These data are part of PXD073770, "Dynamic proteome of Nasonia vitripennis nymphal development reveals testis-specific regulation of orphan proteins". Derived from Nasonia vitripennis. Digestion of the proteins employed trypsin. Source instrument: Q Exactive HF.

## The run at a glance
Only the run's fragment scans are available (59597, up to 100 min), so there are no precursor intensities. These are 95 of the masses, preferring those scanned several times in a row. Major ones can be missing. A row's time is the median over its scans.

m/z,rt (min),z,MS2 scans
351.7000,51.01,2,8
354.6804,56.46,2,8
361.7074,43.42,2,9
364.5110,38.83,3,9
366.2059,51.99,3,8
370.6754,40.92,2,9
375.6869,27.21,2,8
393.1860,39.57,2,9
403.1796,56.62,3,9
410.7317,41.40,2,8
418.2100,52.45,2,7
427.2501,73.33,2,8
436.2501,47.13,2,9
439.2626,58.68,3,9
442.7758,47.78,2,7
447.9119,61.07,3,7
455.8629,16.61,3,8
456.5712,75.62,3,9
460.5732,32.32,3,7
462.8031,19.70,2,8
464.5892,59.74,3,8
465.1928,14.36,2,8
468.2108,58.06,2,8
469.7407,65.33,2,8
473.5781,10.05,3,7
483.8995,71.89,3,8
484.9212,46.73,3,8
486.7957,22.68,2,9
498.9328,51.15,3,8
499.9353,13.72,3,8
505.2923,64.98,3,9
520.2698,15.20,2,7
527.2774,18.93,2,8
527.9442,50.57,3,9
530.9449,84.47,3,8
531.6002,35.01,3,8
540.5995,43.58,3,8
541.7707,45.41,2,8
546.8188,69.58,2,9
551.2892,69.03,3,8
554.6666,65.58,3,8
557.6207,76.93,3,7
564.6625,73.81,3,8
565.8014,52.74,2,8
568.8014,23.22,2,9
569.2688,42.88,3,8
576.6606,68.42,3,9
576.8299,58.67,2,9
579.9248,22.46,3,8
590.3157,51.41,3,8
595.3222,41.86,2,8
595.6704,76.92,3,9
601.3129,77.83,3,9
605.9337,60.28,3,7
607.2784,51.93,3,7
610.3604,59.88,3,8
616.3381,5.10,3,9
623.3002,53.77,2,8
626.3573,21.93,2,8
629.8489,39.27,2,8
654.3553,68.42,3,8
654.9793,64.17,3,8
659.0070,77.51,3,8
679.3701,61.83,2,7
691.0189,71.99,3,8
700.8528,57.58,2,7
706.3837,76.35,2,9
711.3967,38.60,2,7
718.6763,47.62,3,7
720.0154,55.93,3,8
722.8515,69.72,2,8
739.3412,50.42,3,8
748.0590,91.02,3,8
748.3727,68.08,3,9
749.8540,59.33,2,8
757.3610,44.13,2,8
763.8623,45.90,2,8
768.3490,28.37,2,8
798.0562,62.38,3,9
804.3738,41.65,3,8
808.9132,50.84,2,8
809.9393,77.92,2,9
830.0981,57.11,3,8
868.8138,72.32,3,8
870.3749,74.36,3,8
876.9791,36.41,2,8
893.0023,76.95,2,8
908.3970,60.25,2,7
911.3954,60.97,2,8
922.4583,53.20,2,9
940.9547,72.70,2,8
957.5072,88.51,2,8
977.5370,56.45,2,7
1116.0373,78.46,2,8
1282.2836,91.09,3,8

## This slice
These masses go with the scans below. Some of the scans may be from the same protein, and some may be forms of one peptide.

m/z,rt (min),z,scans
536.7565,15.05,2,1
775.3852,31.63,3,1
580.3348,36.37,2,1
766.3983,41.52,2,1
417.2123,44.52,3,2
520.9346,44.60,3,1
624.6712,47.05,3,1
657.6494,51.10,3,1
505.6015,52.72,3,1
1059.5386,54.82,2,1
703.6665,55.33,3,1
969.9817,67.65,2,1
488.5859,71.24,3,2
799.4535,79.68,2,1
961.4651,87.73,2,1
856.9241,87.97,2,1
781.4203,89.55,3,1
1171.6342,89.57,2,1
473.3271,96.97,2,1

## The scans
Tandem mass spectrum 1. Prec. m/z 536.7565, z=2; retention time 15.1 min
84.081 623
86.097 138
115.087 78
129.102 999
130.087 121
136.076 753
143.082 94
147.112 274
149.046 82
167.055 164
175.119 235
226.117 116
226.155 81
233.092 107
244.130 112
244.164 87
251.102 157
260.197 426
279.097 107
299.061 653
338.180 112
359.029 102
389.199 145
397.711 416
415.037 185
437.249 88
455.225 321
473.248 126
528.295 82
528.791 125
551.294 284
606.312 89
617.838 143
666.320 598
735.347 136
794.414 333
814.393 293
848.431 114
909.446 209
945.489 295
Candidate peptides: unassigned
Seems to contain ions of: KPLEGSSDLK [z=2] - 147.112 (y1); 226.155 (b2); 260.197 (y2); 606.312 (y6); 735.347 (y7); 814.393 (b8); 848.431 (y8); 945.489 (y9)

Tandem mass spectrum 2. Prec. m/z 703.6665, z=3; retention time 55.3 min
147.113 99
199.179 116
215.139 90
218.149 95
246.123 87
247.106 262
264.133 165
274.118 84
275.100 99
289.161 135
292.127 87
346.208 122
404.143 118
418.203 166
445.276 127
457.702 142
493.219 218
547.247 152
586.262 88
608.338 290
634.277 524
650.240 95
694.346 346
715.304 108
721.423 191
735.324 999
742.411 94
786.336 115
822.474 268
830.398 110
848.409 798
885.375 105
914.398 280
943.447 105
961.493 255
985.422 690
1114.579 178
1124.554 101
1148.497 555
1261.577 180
Candidate peptides:
#1 AYDHVEAQAYILTSEEGGR 99%
Explained peaks:
147.113 99 n/a
199.179 116 n/a
215.139 90 internal-LT
218.149 95 n/a
246.123 87 n/a
247.106 262 n/a
264.133 165 n/a
274.118 84 n/a
275.100 99 n/a
289.161 135 y3
292.127 87 n/a
346.208 122 n/a
404.143 118 n/a
418.203 166 y4
445.276 127 n/a
457.702 142 b8++
493.219 218 b9++
547.247 152 y5
586.262 88 b5
608.338 290 n/a
634.277 524 y6
650.240 95 n/a
694.346 346 n/a
715.304 108 b6
721.423 191 n/a
735.324 999 y7
742.411 94 n/a
786.336 115 b7
822.474 268 n/a
830.398 110 y8-H2O
848.409 798 y8
885.375 105 n/a
914.398 280 b8
943.447 105 n/a
961.493 255 y9
985.422 690 n/a
1114.579 178 n/a
1124.554 101 y10
1148.497 555 b10
1261.577 180 b11

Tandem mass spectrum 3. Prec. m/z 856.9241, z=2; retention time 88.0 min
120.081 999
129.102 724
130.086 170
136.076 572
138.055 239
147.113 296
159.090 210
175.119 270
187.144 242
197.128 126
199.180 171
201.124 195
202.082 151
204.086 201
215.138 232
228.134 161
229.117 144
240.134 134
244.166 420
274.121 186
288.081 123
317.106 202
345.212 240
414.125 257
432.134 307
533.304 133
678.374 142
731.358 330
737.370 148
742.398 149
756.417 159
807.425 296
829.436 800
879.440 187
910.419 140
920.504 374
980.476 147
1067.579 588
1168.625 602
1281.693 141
Candidate peptides:
#1 SGGDDLTFLESVFTPK 99%
Explained peaks:
120.081 999 immonium F
129.102 724 y1-H2O
130.086 170 y1-NH3
136.076 572 n/a
138.055 239 n/a
147.113 296 y1
159.090 210 n/a
175.119 270 n/a
187.144 242 internal-LT-CO
197.128 126 internal-LT-H2O
199.180 171 n/a
201.124 195 internal-DL-CO
202.082 151 b3
204.086 201 n/a
215.138 232 internal-LT
228.134 161 n/a
229.117 144 internal-DL
240.134 134 n/a
244.166 420 y2
274.121 186 n/a
288.081 123 internal-GDD
317.106 202 b4
345.212 240 y3
414.125 257 b5-H2O
432.134 307 b5
533.304 133 n/a
678.374 142 y6
731.358 330 n/a
737.370 148 n/a
742.398 149 n/a
756.417 159 n/a
807.425 296 y7
829.436 800 n/a
879.440 187 n/a
910.419 140 n/a
920.504 374 y8
980.476 147 n/a
1067.579 588 y9
1168.625 602 y10
1281.693 141 y11

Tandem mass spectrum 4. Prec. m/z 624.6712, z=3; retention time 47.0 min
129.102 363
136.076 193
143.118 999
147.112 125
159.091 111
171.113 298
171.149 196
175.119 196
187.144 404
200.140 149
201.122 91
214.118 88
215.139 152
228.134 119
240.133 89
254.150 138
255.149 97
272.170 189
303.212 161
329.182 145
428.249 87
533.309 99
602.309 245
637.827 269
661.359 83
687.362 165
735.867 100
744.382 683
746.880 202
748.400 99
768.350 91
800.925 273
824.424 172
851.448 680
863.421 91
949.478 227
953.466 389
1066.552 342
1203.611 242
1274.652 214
Candidate peptides:
#1 GITINVAHIEYQTEKR 99%
Explained peaks:
129.102 363 n/a
136.076 193 immonium Y
143.118 999 a2
147.112 125 n/a
159.091 111 n/a
171.113 298 b2
171.149 196 n/a
175.119 196 y1
187.144 404 internal-IT-CO
200.140 149 internal-IN-CO
201.122 91 n/a
214.118 88 internal-NV
215.139 152 internal-IT
228.134 119 internal-IN
240.133 89 n/a
254.150 138 b3-H2O
255.149 97 n/a
272.170 189 n/a
303.212 161 y2
329.182 145 internal-TIN
428.249 87 internal-TINV
533.309 99 y4
602.309 245 y9++
637.827 269 y10++
661.359 83 y5
687.362 165 y11++
735.867 100 y12-NH3++
744.382 683 y12++
746.880 202 n/a
748.400 99 n/a
768.350 91 n/a
800.925 273 y13++
824.424 172 y6
851.448 680 y14++
863.421 91 n/a
949.478 227 n/a
953.466 389 y7
1066.552 342 y8
1203.611 242 y9
1274.652 214 y10

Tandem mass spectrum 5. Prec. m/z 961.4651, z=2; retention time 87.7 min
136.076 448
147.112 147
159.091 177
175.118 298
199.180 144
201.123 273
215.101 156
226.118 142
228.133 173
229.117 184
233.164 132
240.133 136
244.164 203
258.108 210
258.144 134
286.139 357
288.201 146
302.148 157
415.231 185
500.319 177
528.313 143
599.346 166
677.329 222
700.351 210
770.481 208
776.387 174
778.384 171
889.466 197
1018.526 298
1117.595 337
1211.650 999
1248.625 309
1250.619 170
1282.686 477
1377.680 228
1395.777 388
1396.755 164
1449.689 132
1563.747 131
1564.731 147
Candidate peptides:
#1 VDAADAEMVELVEMEIR isolated at M+2 99%
Explained peaks:
136.076 448 n/a
147.112 147 n/a
159.091 177 n/a
175.118 298 y1
199.180 144 n/a
201.123 273 n/a
215.101 156 b2
226.118 142 n/a
228.133 173 n/a
229.117 184 n/a
233.164 132 n/a
240.133 136 n/a
244.164 203 n/a
258.108 210 internal-DAA
258.144 134 a3
286.139 357 b3
288.201 146 y2
302.148 157 n/a
415.231 185 n/a
500.319 177 n/a
528.313 143 n/a
599.346 166 n/a
677.329 222 y5
700.351 210 n/a
770.481 208 n/a
776.387 174 y6
778.384 171 n/a
889.466 197 y7
1018.526 298 y8
1117.595 337 y9
1211.650 999 n/a
1248.625 309 y10
1250.619 170 n/a
1282.686 477 n/a
1377.680 228 y11
1395.777 388 n/a
1396.755 164 n/a
1449.689 132 n/a
1563.747 131 y13
1564.731 147 n/a

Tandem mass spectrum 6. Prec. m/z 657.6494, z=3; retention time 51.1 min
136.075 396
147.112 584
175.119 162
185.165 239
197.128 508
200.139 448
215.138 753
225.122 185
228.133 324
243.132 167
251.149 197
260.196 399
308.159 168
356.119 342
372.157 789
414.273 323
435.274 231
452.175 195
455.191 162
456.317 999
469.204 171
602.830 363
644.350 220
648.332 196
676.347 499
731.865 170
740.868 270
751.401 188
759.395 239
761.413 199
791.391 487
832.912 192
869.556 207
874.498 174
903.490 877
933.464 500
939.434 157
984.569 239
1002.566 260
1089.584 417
Candidate peptides:
#1 ELM[+15.9949]TEM[+15.9949]GYDGDKIPVIK 90%
Explained peaks:
136.075 396 immonium Y
147.112 584 y1
175.119 162 n/a
185.165 239 n/a
197.128 508 internal-PV
200.139 448 n/a
215.138 753 a2
225.122 185 b2-H2O
228.133 324 n/a
243.132 167 b2
251.149 197 n/a
260.196 399 y2
308.159 168 n/a
356.119 342 n/a
372.157 789 b3-H2O
414.273 323 n/a
435.274 231 y8++
452.175 195 n/a
455.191 162 n/a
456.317 999 y4
469.204 171 n/a
602.830 363 y11++
644.350 220 y12-CH4SO++
648.332 196 n/a
676.347 499 y12++
731.865 170 y13-H2O++
740.868 270 y13++
751.401 188 n/a
759.395 239 y14-CH4SO++
761.413 199 n/a
791.391 487 y14++
832.912 192 n/a
869.556 207 n/a
874.498 174 n/a
903.490 877 n/a
933.464 500 n/a
939.434 157 n/a
984.569 239 y9
1002.566 260 n/a
1089.584 417 n/a

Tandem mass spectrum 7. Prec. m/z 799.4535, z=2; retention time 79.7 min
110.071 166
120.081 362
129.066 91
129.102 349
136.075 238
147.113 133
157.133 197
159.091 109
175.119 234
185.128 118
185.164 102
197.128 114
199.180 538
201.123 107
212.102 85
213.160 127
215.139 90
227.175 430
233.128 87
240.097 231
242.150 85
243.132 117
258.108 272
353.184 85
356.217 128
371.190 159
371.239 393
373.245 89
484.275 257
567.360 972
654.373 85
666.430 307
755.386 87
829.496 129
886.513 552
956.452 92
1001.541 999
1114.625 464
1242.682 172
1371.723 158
Candidate peptides:
#1 LLEQIDGYVPVPVR 99%
Explained peaks:
110.071 166 n/a
120.081 362 n/a
129.066 91 n/a
129.102 349 n/a
136.075 238 immonium Y
147.113 133 n/a
157.133 197 n/a
159.091 109 n/a
175.119 234 y1
185.128 118 n/a
185.164 102 n/a
197.128 114 internal-VP
199.180 538 a2
201.123 107 n/a
212.102 85 n/a
213.160 127 n/a
215.139 90 internal-LE-CO
227.175 430 b2
233.128 87 n/a
240.097 231 internal-EQ-H2O
242.150 85 internal-QI
243.132 117 internal-LE
258.108 272 internal-EQ
353.184 85 internal-LEQ-H2O
356.217 128 b3
371.190 159 internal-LEQ
371.239 393 y3
373.245 89 n/a
484.275 257 b4
567.360 972 y5
654.373 85 n/a
666.430 307 y6
755.386 87 n/a
829.496 129 y7
886.513 552 y8
956.452 92 n/a
1001.541 999 y9
1114.625 464 y10
1242.682 172 y11
1371.723 158 y12

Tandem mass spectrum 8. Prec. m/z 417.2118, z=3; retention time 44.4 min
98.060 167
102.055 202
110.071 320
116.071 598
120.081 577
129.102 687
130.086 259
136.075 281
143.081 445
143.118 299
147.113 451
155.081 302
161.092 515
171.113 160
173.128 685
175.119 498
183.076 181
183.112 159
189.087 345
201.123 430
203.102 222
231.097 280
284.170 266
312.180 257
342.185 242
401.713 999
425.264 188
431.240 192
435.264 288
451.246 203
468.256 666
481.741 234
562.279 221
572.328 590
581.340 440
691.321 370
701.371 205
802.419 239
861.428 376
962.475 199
Candidate peptides:
#1 STVTGIEMFHK 99%
Explained peaks:
98.060 167 n/a
102.055 202 immonium E
110.071 320 immonium H
116.071 598 n/a
120.081 577 immonium F
129.102 687 y1-H2O
130.086 259 y1-NH3
136.075 281 n/a
143.081 445 n/a
143.118 299 n/a
147.113 451 y1
155.081 302 n/a
161.092 515 a2
171.113 160 n/a
173.128 685 n/a
175.119 498 n/a
183.076 181 n/a
183.112 159 n/a
189.087 345 b2
201.123 430 n/a
203.102 222 n/a
231.097 280 n/a
284.170 266 y2
312.180 257 n/a
342.185 242 n/a
401.713 999 n/a
425.264 188 n/a
431.240 192 y3
435.264 288 n/a
451.246 203 n/a
468.256 666 n/a
481.741 234 y8++
562.279 221 y4
572.328 590 n/a
581.340 440 n/a
691.321 370 y5
701.371 205 n/a
802.419 239 n/a
861.428 376 y7
962.475 199 y8

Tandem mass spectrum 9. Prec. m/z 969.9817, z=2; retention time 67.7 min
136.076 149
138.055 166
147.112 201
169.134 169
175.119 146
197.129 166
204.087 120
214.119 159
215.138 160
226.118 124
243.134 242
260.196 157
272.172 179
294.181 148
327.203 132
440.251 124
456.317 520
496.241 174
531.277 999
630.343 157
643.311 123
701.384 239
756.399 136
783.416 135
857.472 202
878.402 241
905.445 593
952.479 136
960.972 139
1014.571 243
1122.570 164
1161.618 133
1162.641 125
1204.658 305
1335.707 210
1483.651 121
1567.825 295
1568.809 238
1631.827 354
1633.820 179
Against scan 6, this peptide measures about 31.98 Da lighter. Shared peaks include scan 6's b2, y1, y2 and y4.
Candidate peptides:
#1 ELMTEMGYDGDKIPVIK 90%
Explained peaks:
136.076 149 immonium Y
138.055 166 n/a
147.112 201 y1
169.134 169 n/a
175.119 146 n/a
197.129 166 n/a
204.087 120 n/a
214.119 159 n/a
215.138 160 a2
226.118 124 n/a
243.134 242 b2
260.196 157 y2
272.172 179 n/a
294.181 148 n/a
327.203 132 n/a
440.251 124 n/a
456.317 520 y4
496.241 174 n/a
531.277 999 n/a
630.343 157 n/a
643.311 123 n/a
701.384 239 n/a
756.399 136 n/a
783.416 135 n/a
857.472 202 n/a
878.402 241 n/a
905.445 593 y16++
952.479 136 n/a
960.972 139 prec-H2O++
1014.571 243 n/a
1122.570 164 n/a
1161.618 133 n/a
1162.641 125 n/a
1204.658 305 y11
1335.707 210 y12
1483.651 121 b13
1567.825 295 n/a
1568.809 238 n/a
1631.827 354 n/a
1633.820 179 n/a

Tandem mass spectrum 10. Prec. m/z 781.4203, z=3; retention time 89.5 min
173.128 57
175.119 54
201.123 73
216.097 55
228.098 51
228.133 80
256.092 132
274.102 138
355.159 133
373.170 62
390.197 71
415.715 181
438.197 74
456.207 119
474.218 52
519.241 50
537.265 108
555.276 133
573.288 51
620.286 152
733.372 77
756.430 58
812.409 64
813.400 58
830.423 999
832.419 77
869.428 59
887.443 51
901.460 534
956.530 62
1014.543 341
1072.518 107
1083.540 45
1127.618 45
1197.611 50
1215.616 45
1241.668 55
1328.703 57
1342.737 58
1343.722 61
Candidate peptides:
#1 DGTVTVGTGVITNLLAPLTENEK 99%
Explained peaks:
173.128 57 internal-TV-CO
175.119 54 n/a
201.123 73 internal-TV
216.097 55 internal-TN
228.098 51 n/a
228.133 80 internal-NL
256.092 132 b3-H2O
274.102 138 b3
355.159 133 b4-H2O
373.170 62 b4
390.197 71 y3
415.715 181 y7++
438.197 74 n/a
456.207 119 b5-H2O
474.218 52 b5
519.241 50 y4
537.265 108 n/a
555.276 133 b6-H2O
573.288 51 b6
620.286 152 y5
733.372 77 y6
756.430 58 n/a
812.409 64 y7-H2O
813.400 58 y7-NH3
830.423 999 y7
832.419 77 n/a
869.428 59 b10-H2O
887.443 51 b10
901.460 534 y8
956.530 62 n/a
1014.543 341 y9
1072.518 107 n/a
1083.540 45 n/a
1127.618 45 y10
1197.611 50 b13-H2O
1215.616 45 b13
1241.668 55 y11
1328.703 57 b14
1342.737 58 n/a
1343.722 61 n/a

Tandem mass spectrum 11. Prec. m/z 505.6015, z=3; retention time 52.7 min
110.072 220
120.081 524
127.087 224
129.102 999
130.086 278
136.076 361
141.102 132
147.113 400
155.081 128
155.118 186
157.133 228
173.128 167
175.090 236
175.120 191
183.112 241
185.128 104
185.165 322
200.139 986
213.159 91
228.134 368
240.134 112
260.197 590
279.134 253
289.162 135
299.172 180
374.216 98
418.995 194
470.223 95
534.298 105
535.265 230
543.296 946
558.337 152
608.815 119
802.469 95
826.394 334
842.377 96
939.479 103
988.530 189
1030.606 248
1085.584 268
Candidate peptides:
#1 NLAMPGEDAKLDLK 99%
Explained peaks:
110.072 220 n/a
120.081 524 n/a
127.087 224 internal-PG-CO
129.102 999 y1-H2O
130.086 278 y1-NH3
136.076 361 n/a
141.102 132 n/a
147.113 400 y1
155.081 128 internal-PG
155.118 186 n/a
157.133 228 internal-LA-CO
173.128 167 n/a
175.090 236 n/a
175.120 191 n/a
183.112 241 n/a
185.128 104 internal-LA
185.165 322 n/a
200.139 986 a2
213.159 91 n/a
228.134 368 b2
240.134 112 n/a
260.197 590 y2
279.134 253 n/a
289.162 135 n/a
299.172 180 b3
374.216 98 n/a
418.995 194 n/a
470.223 95 n/a
534.298 105 n/a
535.265 230 n/a
543.296 946 y10++
558.337 152 n/a
608.815 119 y11++
802.469 95 y7
826.394 334 n/a
842.377 96 n/a
939.479 103 n/a
988.530 189 y9
1030.606 248 n/a
1085.584 268 y10

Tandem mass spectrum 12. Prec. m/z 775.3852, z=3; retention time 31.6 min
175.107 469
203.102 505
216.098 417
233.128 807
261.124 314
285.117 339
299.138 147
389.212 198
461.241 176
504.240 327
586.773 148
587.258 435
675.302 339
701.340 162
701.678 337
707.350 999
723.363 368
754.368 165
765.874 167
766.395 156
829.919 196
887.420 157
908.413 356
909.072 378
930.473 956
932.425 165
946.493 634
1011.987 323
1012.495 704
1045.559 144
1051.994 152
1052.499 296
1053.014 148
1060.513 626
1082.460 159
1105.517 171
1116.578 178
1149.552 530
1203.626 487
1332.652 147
Candidate peptides:
#1 TTPYSNNVNQSAVSNKIDNQK isolated at M+2 99%
Explained peaks:
175.107 469 a2
203.102 505 b2
216.098 417 n/a
233.128 807 n/a
261.124 314 n/a
285.117 339 n/a
299.138 147 n/a
389.212 198 y3
461.241 176 n/a
504.240 327 y4
586.773 148 n/a
587.258 435 n/a
675.302 339 internal-PYSNNV
701.340 162 n/a
701.678 337 n/a
707.350 999 y19+++
723.363 368 y13++
754.368 165 n/a
765.874 167 n/a
766.395 156 n/a
829.919 196 y15++
887.420 157 n/a
908.413 356 n/a
909.072 378 n/a
930.473 956 y17++
932.425 165 n/a
946.493 634 y8
1011.987 323 y18++
1012.495 704 y18++ iso1
1045.559 144 y9
1051.994 152 y19-NH3++
1052.499 296 y19-NH3++ iso1
1053.014 148 n/a
1060.513 626 y19++
1082.460 159 n/a
1105.517 171 n/a
1116.578 178 y10
1149.552 530 n/a
1203.626 487 y11
1332.652 147 n/a

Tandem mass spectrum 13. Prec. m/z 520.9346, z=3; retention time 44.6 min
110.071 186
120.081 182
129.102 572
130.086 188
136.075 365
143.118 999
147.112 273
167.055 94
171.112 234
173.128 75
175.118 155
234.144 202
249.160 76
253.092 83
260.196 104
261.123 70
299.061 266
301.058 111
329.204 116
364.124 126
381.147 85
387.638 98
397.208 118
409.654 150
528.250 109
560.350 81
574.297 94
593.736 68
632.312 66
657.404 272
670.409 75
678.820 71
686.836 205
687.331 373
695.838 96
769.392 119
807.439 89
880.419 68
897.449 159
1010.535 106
Candidate peptides:
#1 AVQDHIQLQMYSK 99%
Explained peaks:
110.071 186 immonium H
120.081 182 n/a
129.102 572 y1-H2O
130.086 188 y1-NH3
136.075 365 immonium Y
143.118 999 a2
147.112 273 y1
167.055 94 n/a
171.112 234 b2
173.128 75 n/a
175.118 155 n/a
234.144 202 y2
249.160 76 n/a
253.092 83 internal-DH
260.196 104 n/a
261.123 70 n/a
299.061 266 n/a
301.058 111 n/a
329.204 116 n/a
364.124 126 n/a
381.147 85 n/a
387.638 98 n/a
397.208 118 y3
409.654 150 n/a
528.250 109 y4
560.350 81 n/a
574.297 94 y9++
593.736 68 n/a
632.312 66 n/a
657.404 272 n/a
670.409 75 n/a
678.820 71 n/a
686.836 205 y11-H2O++
687.331 373 y11-NH3++
695.838 96 y11++
769.392 119 y6
807.439 89 n/a
880.419 68 y7-NH3
897.449 159 y7
1010.535 106 y8

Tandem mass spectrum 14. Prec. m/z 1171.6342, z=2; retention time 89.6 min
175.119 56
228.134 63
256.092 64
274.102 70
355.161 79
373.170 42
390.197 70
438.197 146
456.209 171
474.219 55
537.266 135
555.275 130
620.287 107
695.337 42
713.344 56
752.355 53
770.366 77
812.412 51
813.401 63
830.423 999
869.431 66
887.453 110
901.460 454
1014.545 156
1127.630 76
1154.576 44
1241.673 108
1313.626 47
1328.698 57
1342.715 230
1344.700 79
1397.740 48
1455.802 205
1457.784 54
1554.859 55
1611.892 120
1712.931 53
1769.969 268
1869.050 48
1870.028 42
The same neutral mass as scan 10, at another charge and at about the same time. Recurring here: scan 10's b14, y3, y5, y7, y8, y9, y10 and y11.
Candidate peptides:
#1 DGTVTVGTGVITNLLAPLTENEK 90%
Explained peaks:
175.119 56 n/a
228.134 63 internal-NL
256.092 64 b3-H2O
274.102 70 b3
355.161 79 b4-H2O
373.170 42 b4
390.197 70 y3
438.197 146 n/a
456.209 171 b5-H2O
474.219 55 b5
537.266 135 n/a
555.275 130 b6-H2O
620.287 107 y5
695.337 42 n/a
713.344 56 b8-H2O
752.355 53 n/a
770.366 77 b9-H2O
812.412 51 y7-H2O
813.401 63 y7-NH3
830.423 999 y7
869.431 66 b10-H2O
887.453 110 b10
901.460 454 y8
1014.545 156 y9
1127.630 76 y10
1154.576 44 n/a
1241.673 108 y11
1313.626 47 n/a
1328.698 57 b14
1342.715 230 y12
1344.700 79 n/a
1397.740 48 n/a
1455.802 205 y13
1457.784 54 n/a
1554.859 55 y14
1611.892 120 y15
1712.931 53 y16
1769.969 268 y17
1869.050 48 y18
1870.028 42 n/a

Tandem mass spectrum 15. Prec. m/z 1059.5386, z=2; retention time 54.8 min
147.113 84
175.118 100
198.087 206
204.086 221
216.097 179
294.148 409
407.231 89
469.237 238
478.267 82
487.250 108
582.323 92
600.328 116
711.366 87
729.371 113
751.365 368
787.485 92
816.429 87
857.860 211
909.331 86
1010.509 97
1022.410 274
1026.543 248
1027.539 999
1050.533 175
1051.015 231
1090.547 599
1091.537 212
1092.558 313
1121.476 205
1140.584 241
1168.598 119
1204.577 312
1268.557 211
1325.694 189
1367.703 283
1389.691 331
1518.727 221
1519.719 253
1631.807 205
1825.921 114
Candidate peptides:
#1 GSALSALEGKNPEIGSEAIM[+15.9949]K 99%
Explained peaks:
147.113 84 y1
175.118 100 n/a
198.087 206 b3-H2O
204.086 221 n/a
216.097 179 b3
294.148 409 y2
407.231 89 y3
469.237 238 b6-H2O
478.267 82 y4
487.250 108 b6
582.323 92 b7-H2O
600.328 116 b7
711.366 87 b8-H2O
729.371 113 b8
751.365 368 y7
787.485 92 n/a
816.429 87 y15++
857.860 211 n/a
909.331 86 n/a
1010.509 97 b11-H2O
1022.410 274 n/a
1026.543 248 y10-CH4SO
1027.539 999 prec-CH4SO++
1050.533 175 prec-H2O++
1051.015 231 prec-NH3++
1090.547 599 y10
1091.537 212 n/a
1092.558 313 n/a
1121.476 205 n/a
1140.584 241 y11-CH4SO
1168.598 119 n/a
1204.577 312 y11
1268.557 211 n/a
1325.694 189 y13-CH4SO
1367.703 283 b14
1389.691 331 y13
1518.727 221 y14
1519.719 253 y14 iso1
1631.807 205 y15
1825.921 114 n/a

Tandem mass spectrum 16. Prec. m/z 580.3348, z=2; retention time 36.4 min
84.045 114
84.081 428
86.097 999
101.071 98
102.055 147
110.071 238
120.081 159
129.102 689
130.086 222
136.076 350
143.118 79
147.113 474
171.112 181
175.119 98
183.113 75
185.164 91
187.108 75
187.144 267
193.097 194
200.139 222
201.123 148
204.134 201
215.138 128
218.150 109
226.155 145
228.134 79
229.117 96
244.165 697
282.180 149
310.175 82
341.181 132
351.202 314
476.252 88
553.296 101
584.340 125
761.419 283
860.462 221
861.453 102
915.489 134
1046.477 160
Candidate peptides:
#1 VSIVAQNTSIK 75%
#2 TLNFVPKDPK isolated at M+1 10%
More than one peptide fits the precursor and some of the fragments.
Explained peaks (best match):
84.045 114 immonium Q-NH3
84.081 428 immonium K-NH3
86.097 999 immonium L/I
101.071 98 immonium Q
102.055 147 n/a
110.071 238 n/a
120.081 159 n/a
129.102 689 y1-H2O
130.086 222 y1-NH3
136.076 350 n/a
143.118 79 n/a
147.113 474 y1
171.112 181 n/a
175.119 98 n/a
183.113 75 n/a
185.164 91 n/a
187.108 75 b2
187.144 267 n/a
193.097 194 n/a
200.139 222 n/a
201.123 148 n/a
204.134 201 n/a
215.138 128 n/a
218.150 109 n/a
226.155 145 n/a
228.134 79 n/a
229.117 96 n/a
244.165 697 n/a
282.180 149 b3-H2O
310.175 82 n/a
341.181 132 n/a
351.202 314 n/a
476.252 88 n/a
553.296 101 n/a
584.340 125 n/a
761.419 283 y7
860.462 221 n/a
861.453 102 n/a
915.489 134 n/a
1046.477 160 n/a

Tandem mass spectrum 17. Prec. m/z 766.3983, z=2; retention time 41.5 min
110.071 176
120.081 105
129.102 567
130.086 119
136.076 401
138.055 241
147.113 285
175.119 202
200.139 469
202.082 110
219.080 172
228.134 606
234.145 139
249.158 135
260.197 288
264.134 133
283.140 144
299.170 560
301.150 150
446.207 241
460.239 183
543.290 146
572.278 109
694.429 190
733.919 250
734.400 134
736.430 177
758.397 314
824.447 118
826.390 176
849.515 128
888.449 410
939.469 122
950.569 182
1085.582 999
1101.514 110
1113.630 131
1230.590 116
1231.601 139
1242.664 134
Candidate peptides:
#1 NLAM[+15.9949]PGEDAKLDLK isolated at M+1 80%
Explained peaks:
110.071 176 n/a
120.081 105 n/a
129.102 567 y1-H2O
130.086 119 y1-NH3
136.076 401 n/a
138.055 241 n/a
147.113 285 y1
175.119 202 n/a
200.139 469 a2
202.082 110 n/a
219.080 172 n/a
228.134 606 b2
234.145 139 n/a
249.158 135 n/a
260.197 288 y2
264.134 133 n/a
283.140 144 n/a
299.170 560 b3
301.150 150 n/a
446.207 241 b4
460.239 183 n/a
543.290 146 y10++
572.278 109 n/a
694.429 190 n/a
733.919 250 n/a
734.400 134 n/a
736.430 177 n/a
758.397 314 n/a
824.447 118 n/a
826.390 176 n/a
849.515 128 n/a
888.449 410 n/a
939.469 122 n/a
950.569 182 n/a
1085.582 999 y10
1101.514 110 n/a
1113.630 131 n/a
1230.590 116 n/a
1231.601 139 n/a
1242.664 134 n/a

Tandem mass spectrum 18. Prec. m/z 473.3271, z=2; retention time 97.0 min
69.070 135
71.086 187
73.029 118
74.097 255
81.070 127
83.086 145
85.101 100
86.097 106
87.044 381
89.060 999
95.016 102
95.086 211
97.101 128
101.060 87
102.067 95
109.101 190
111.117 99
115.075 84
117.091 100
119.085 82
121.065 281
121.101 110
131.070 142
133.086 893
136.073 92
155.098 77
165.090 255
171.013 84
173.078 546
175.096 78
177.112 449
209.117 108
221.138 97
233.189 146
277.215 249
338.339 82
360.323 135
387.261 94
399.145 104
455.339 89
Candidate peptides: not identified

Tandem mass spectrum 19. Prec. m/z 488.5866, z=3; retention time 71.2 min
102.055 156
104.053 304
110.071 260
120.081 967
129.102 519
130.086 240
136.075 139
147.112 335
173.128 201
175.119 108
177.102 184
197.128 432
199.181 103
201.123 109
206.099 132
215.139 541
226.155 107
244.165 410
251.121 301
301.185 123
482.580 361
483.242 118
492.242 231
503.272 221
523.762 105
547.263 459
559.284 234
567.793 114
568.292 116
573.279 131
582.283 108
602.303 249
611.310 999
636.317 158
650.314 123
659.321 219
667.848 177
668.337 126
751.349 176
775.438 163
Candidate peptides: no confident match

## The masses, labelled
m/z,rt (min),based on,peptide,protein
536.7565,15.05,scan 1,unknown,-
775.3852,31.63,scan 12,TTPYSNNVNQSAVSNKIDNQK isolated at M+2,FAM193 C-terminal domain-containing protein (A0A7M7QED0)
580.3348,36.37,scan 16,VSIVAQNTSIK (uncertain),"FAM193 C-terminal domain-containing protein (A0A7M7QED0), if the peptide is right"
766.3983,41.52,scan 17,NLAM[+15.9949]PGEDAKLDLK isolated at M+1 (uncertain),"Elongation factor Tu (A0A7M7H1V9), if the peptide is right"
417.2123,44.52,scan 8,STVTGIEMFHK,Elongation factor Tu (A0A7M7H1V9)
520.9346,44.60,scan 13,AVQDHIQLQMYSK,Elongation factor Tu (A0A7M7H1V9)
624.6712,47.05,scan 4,GITINVAHIEYQTEKR,Elongation factor Tu (A0A7M7H1V9)
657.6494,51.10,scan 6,ELM[+15.9949]TEM[+15.9949]GYDGDKIPVIK,Elongation factor Tu (A0A7M7H1V9)
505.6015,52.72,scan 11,NLAMPGEDAKLDLK,Elongation factor Tu (A0A7M7H1V9)
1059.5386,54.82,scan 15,GSALSALEGKNPEIGSEAIM[+15.9949]K,Elongation factor Tu (A0A7M7H1V9)
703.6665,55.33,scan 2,AYDHVEAQAYILTSEEGGR,Elongation factor Tu (A0A7M7H1V9)
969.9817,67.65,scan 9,ELMTEMGYDGDKIPVIK,Elongation factor Tu (A0A7M7H1V9)
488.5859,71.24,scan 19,unknown,-
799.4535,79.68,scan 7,LLEQIDGYVPVPVR,Elongation factor Tu (A0A7M7H1V9)
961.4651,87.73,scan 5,VDAADAEMVELVEMEIR isolated at M+2,Elongation factor Tu (A0A7M7H1V9)
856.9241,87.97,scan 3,SGGDDLTFLESVFTPK,FAM193 C-terminal domain-containing protein (A0A7M7QED0)
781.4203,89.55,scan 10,DGTVTVGTGVITNLLAPLTENEK,Elongation factor Tu (A0A7M7H1V9)
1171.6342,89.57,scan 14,DGTVTVGTGVITNLLAPLTENEK,Elongation factor Tu (A0A7M7H1V9)
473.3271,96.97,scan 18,unknown,-

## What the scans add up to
- Scans 2, 4, 5, 6, 7, 8, 9, 10, 11, 13, 14 and 15: 10 peptides of Elongation factor Tu (100121273, A0A7M7H1V9). These scans cover residues 111-126, 189-257, 306-316, 353-371, 374-386, 400-413 and 430-452 of its 472 residues. Scan 17 may belong here too.
- Scans 3 and 12: 2 peptides of FAM193 C-terminal domain-containing protein (A0A7M7QED0). These scans cover residues 1312-1332 and 1728-1743 of its 1815 residues. Scan 16 may belong here too.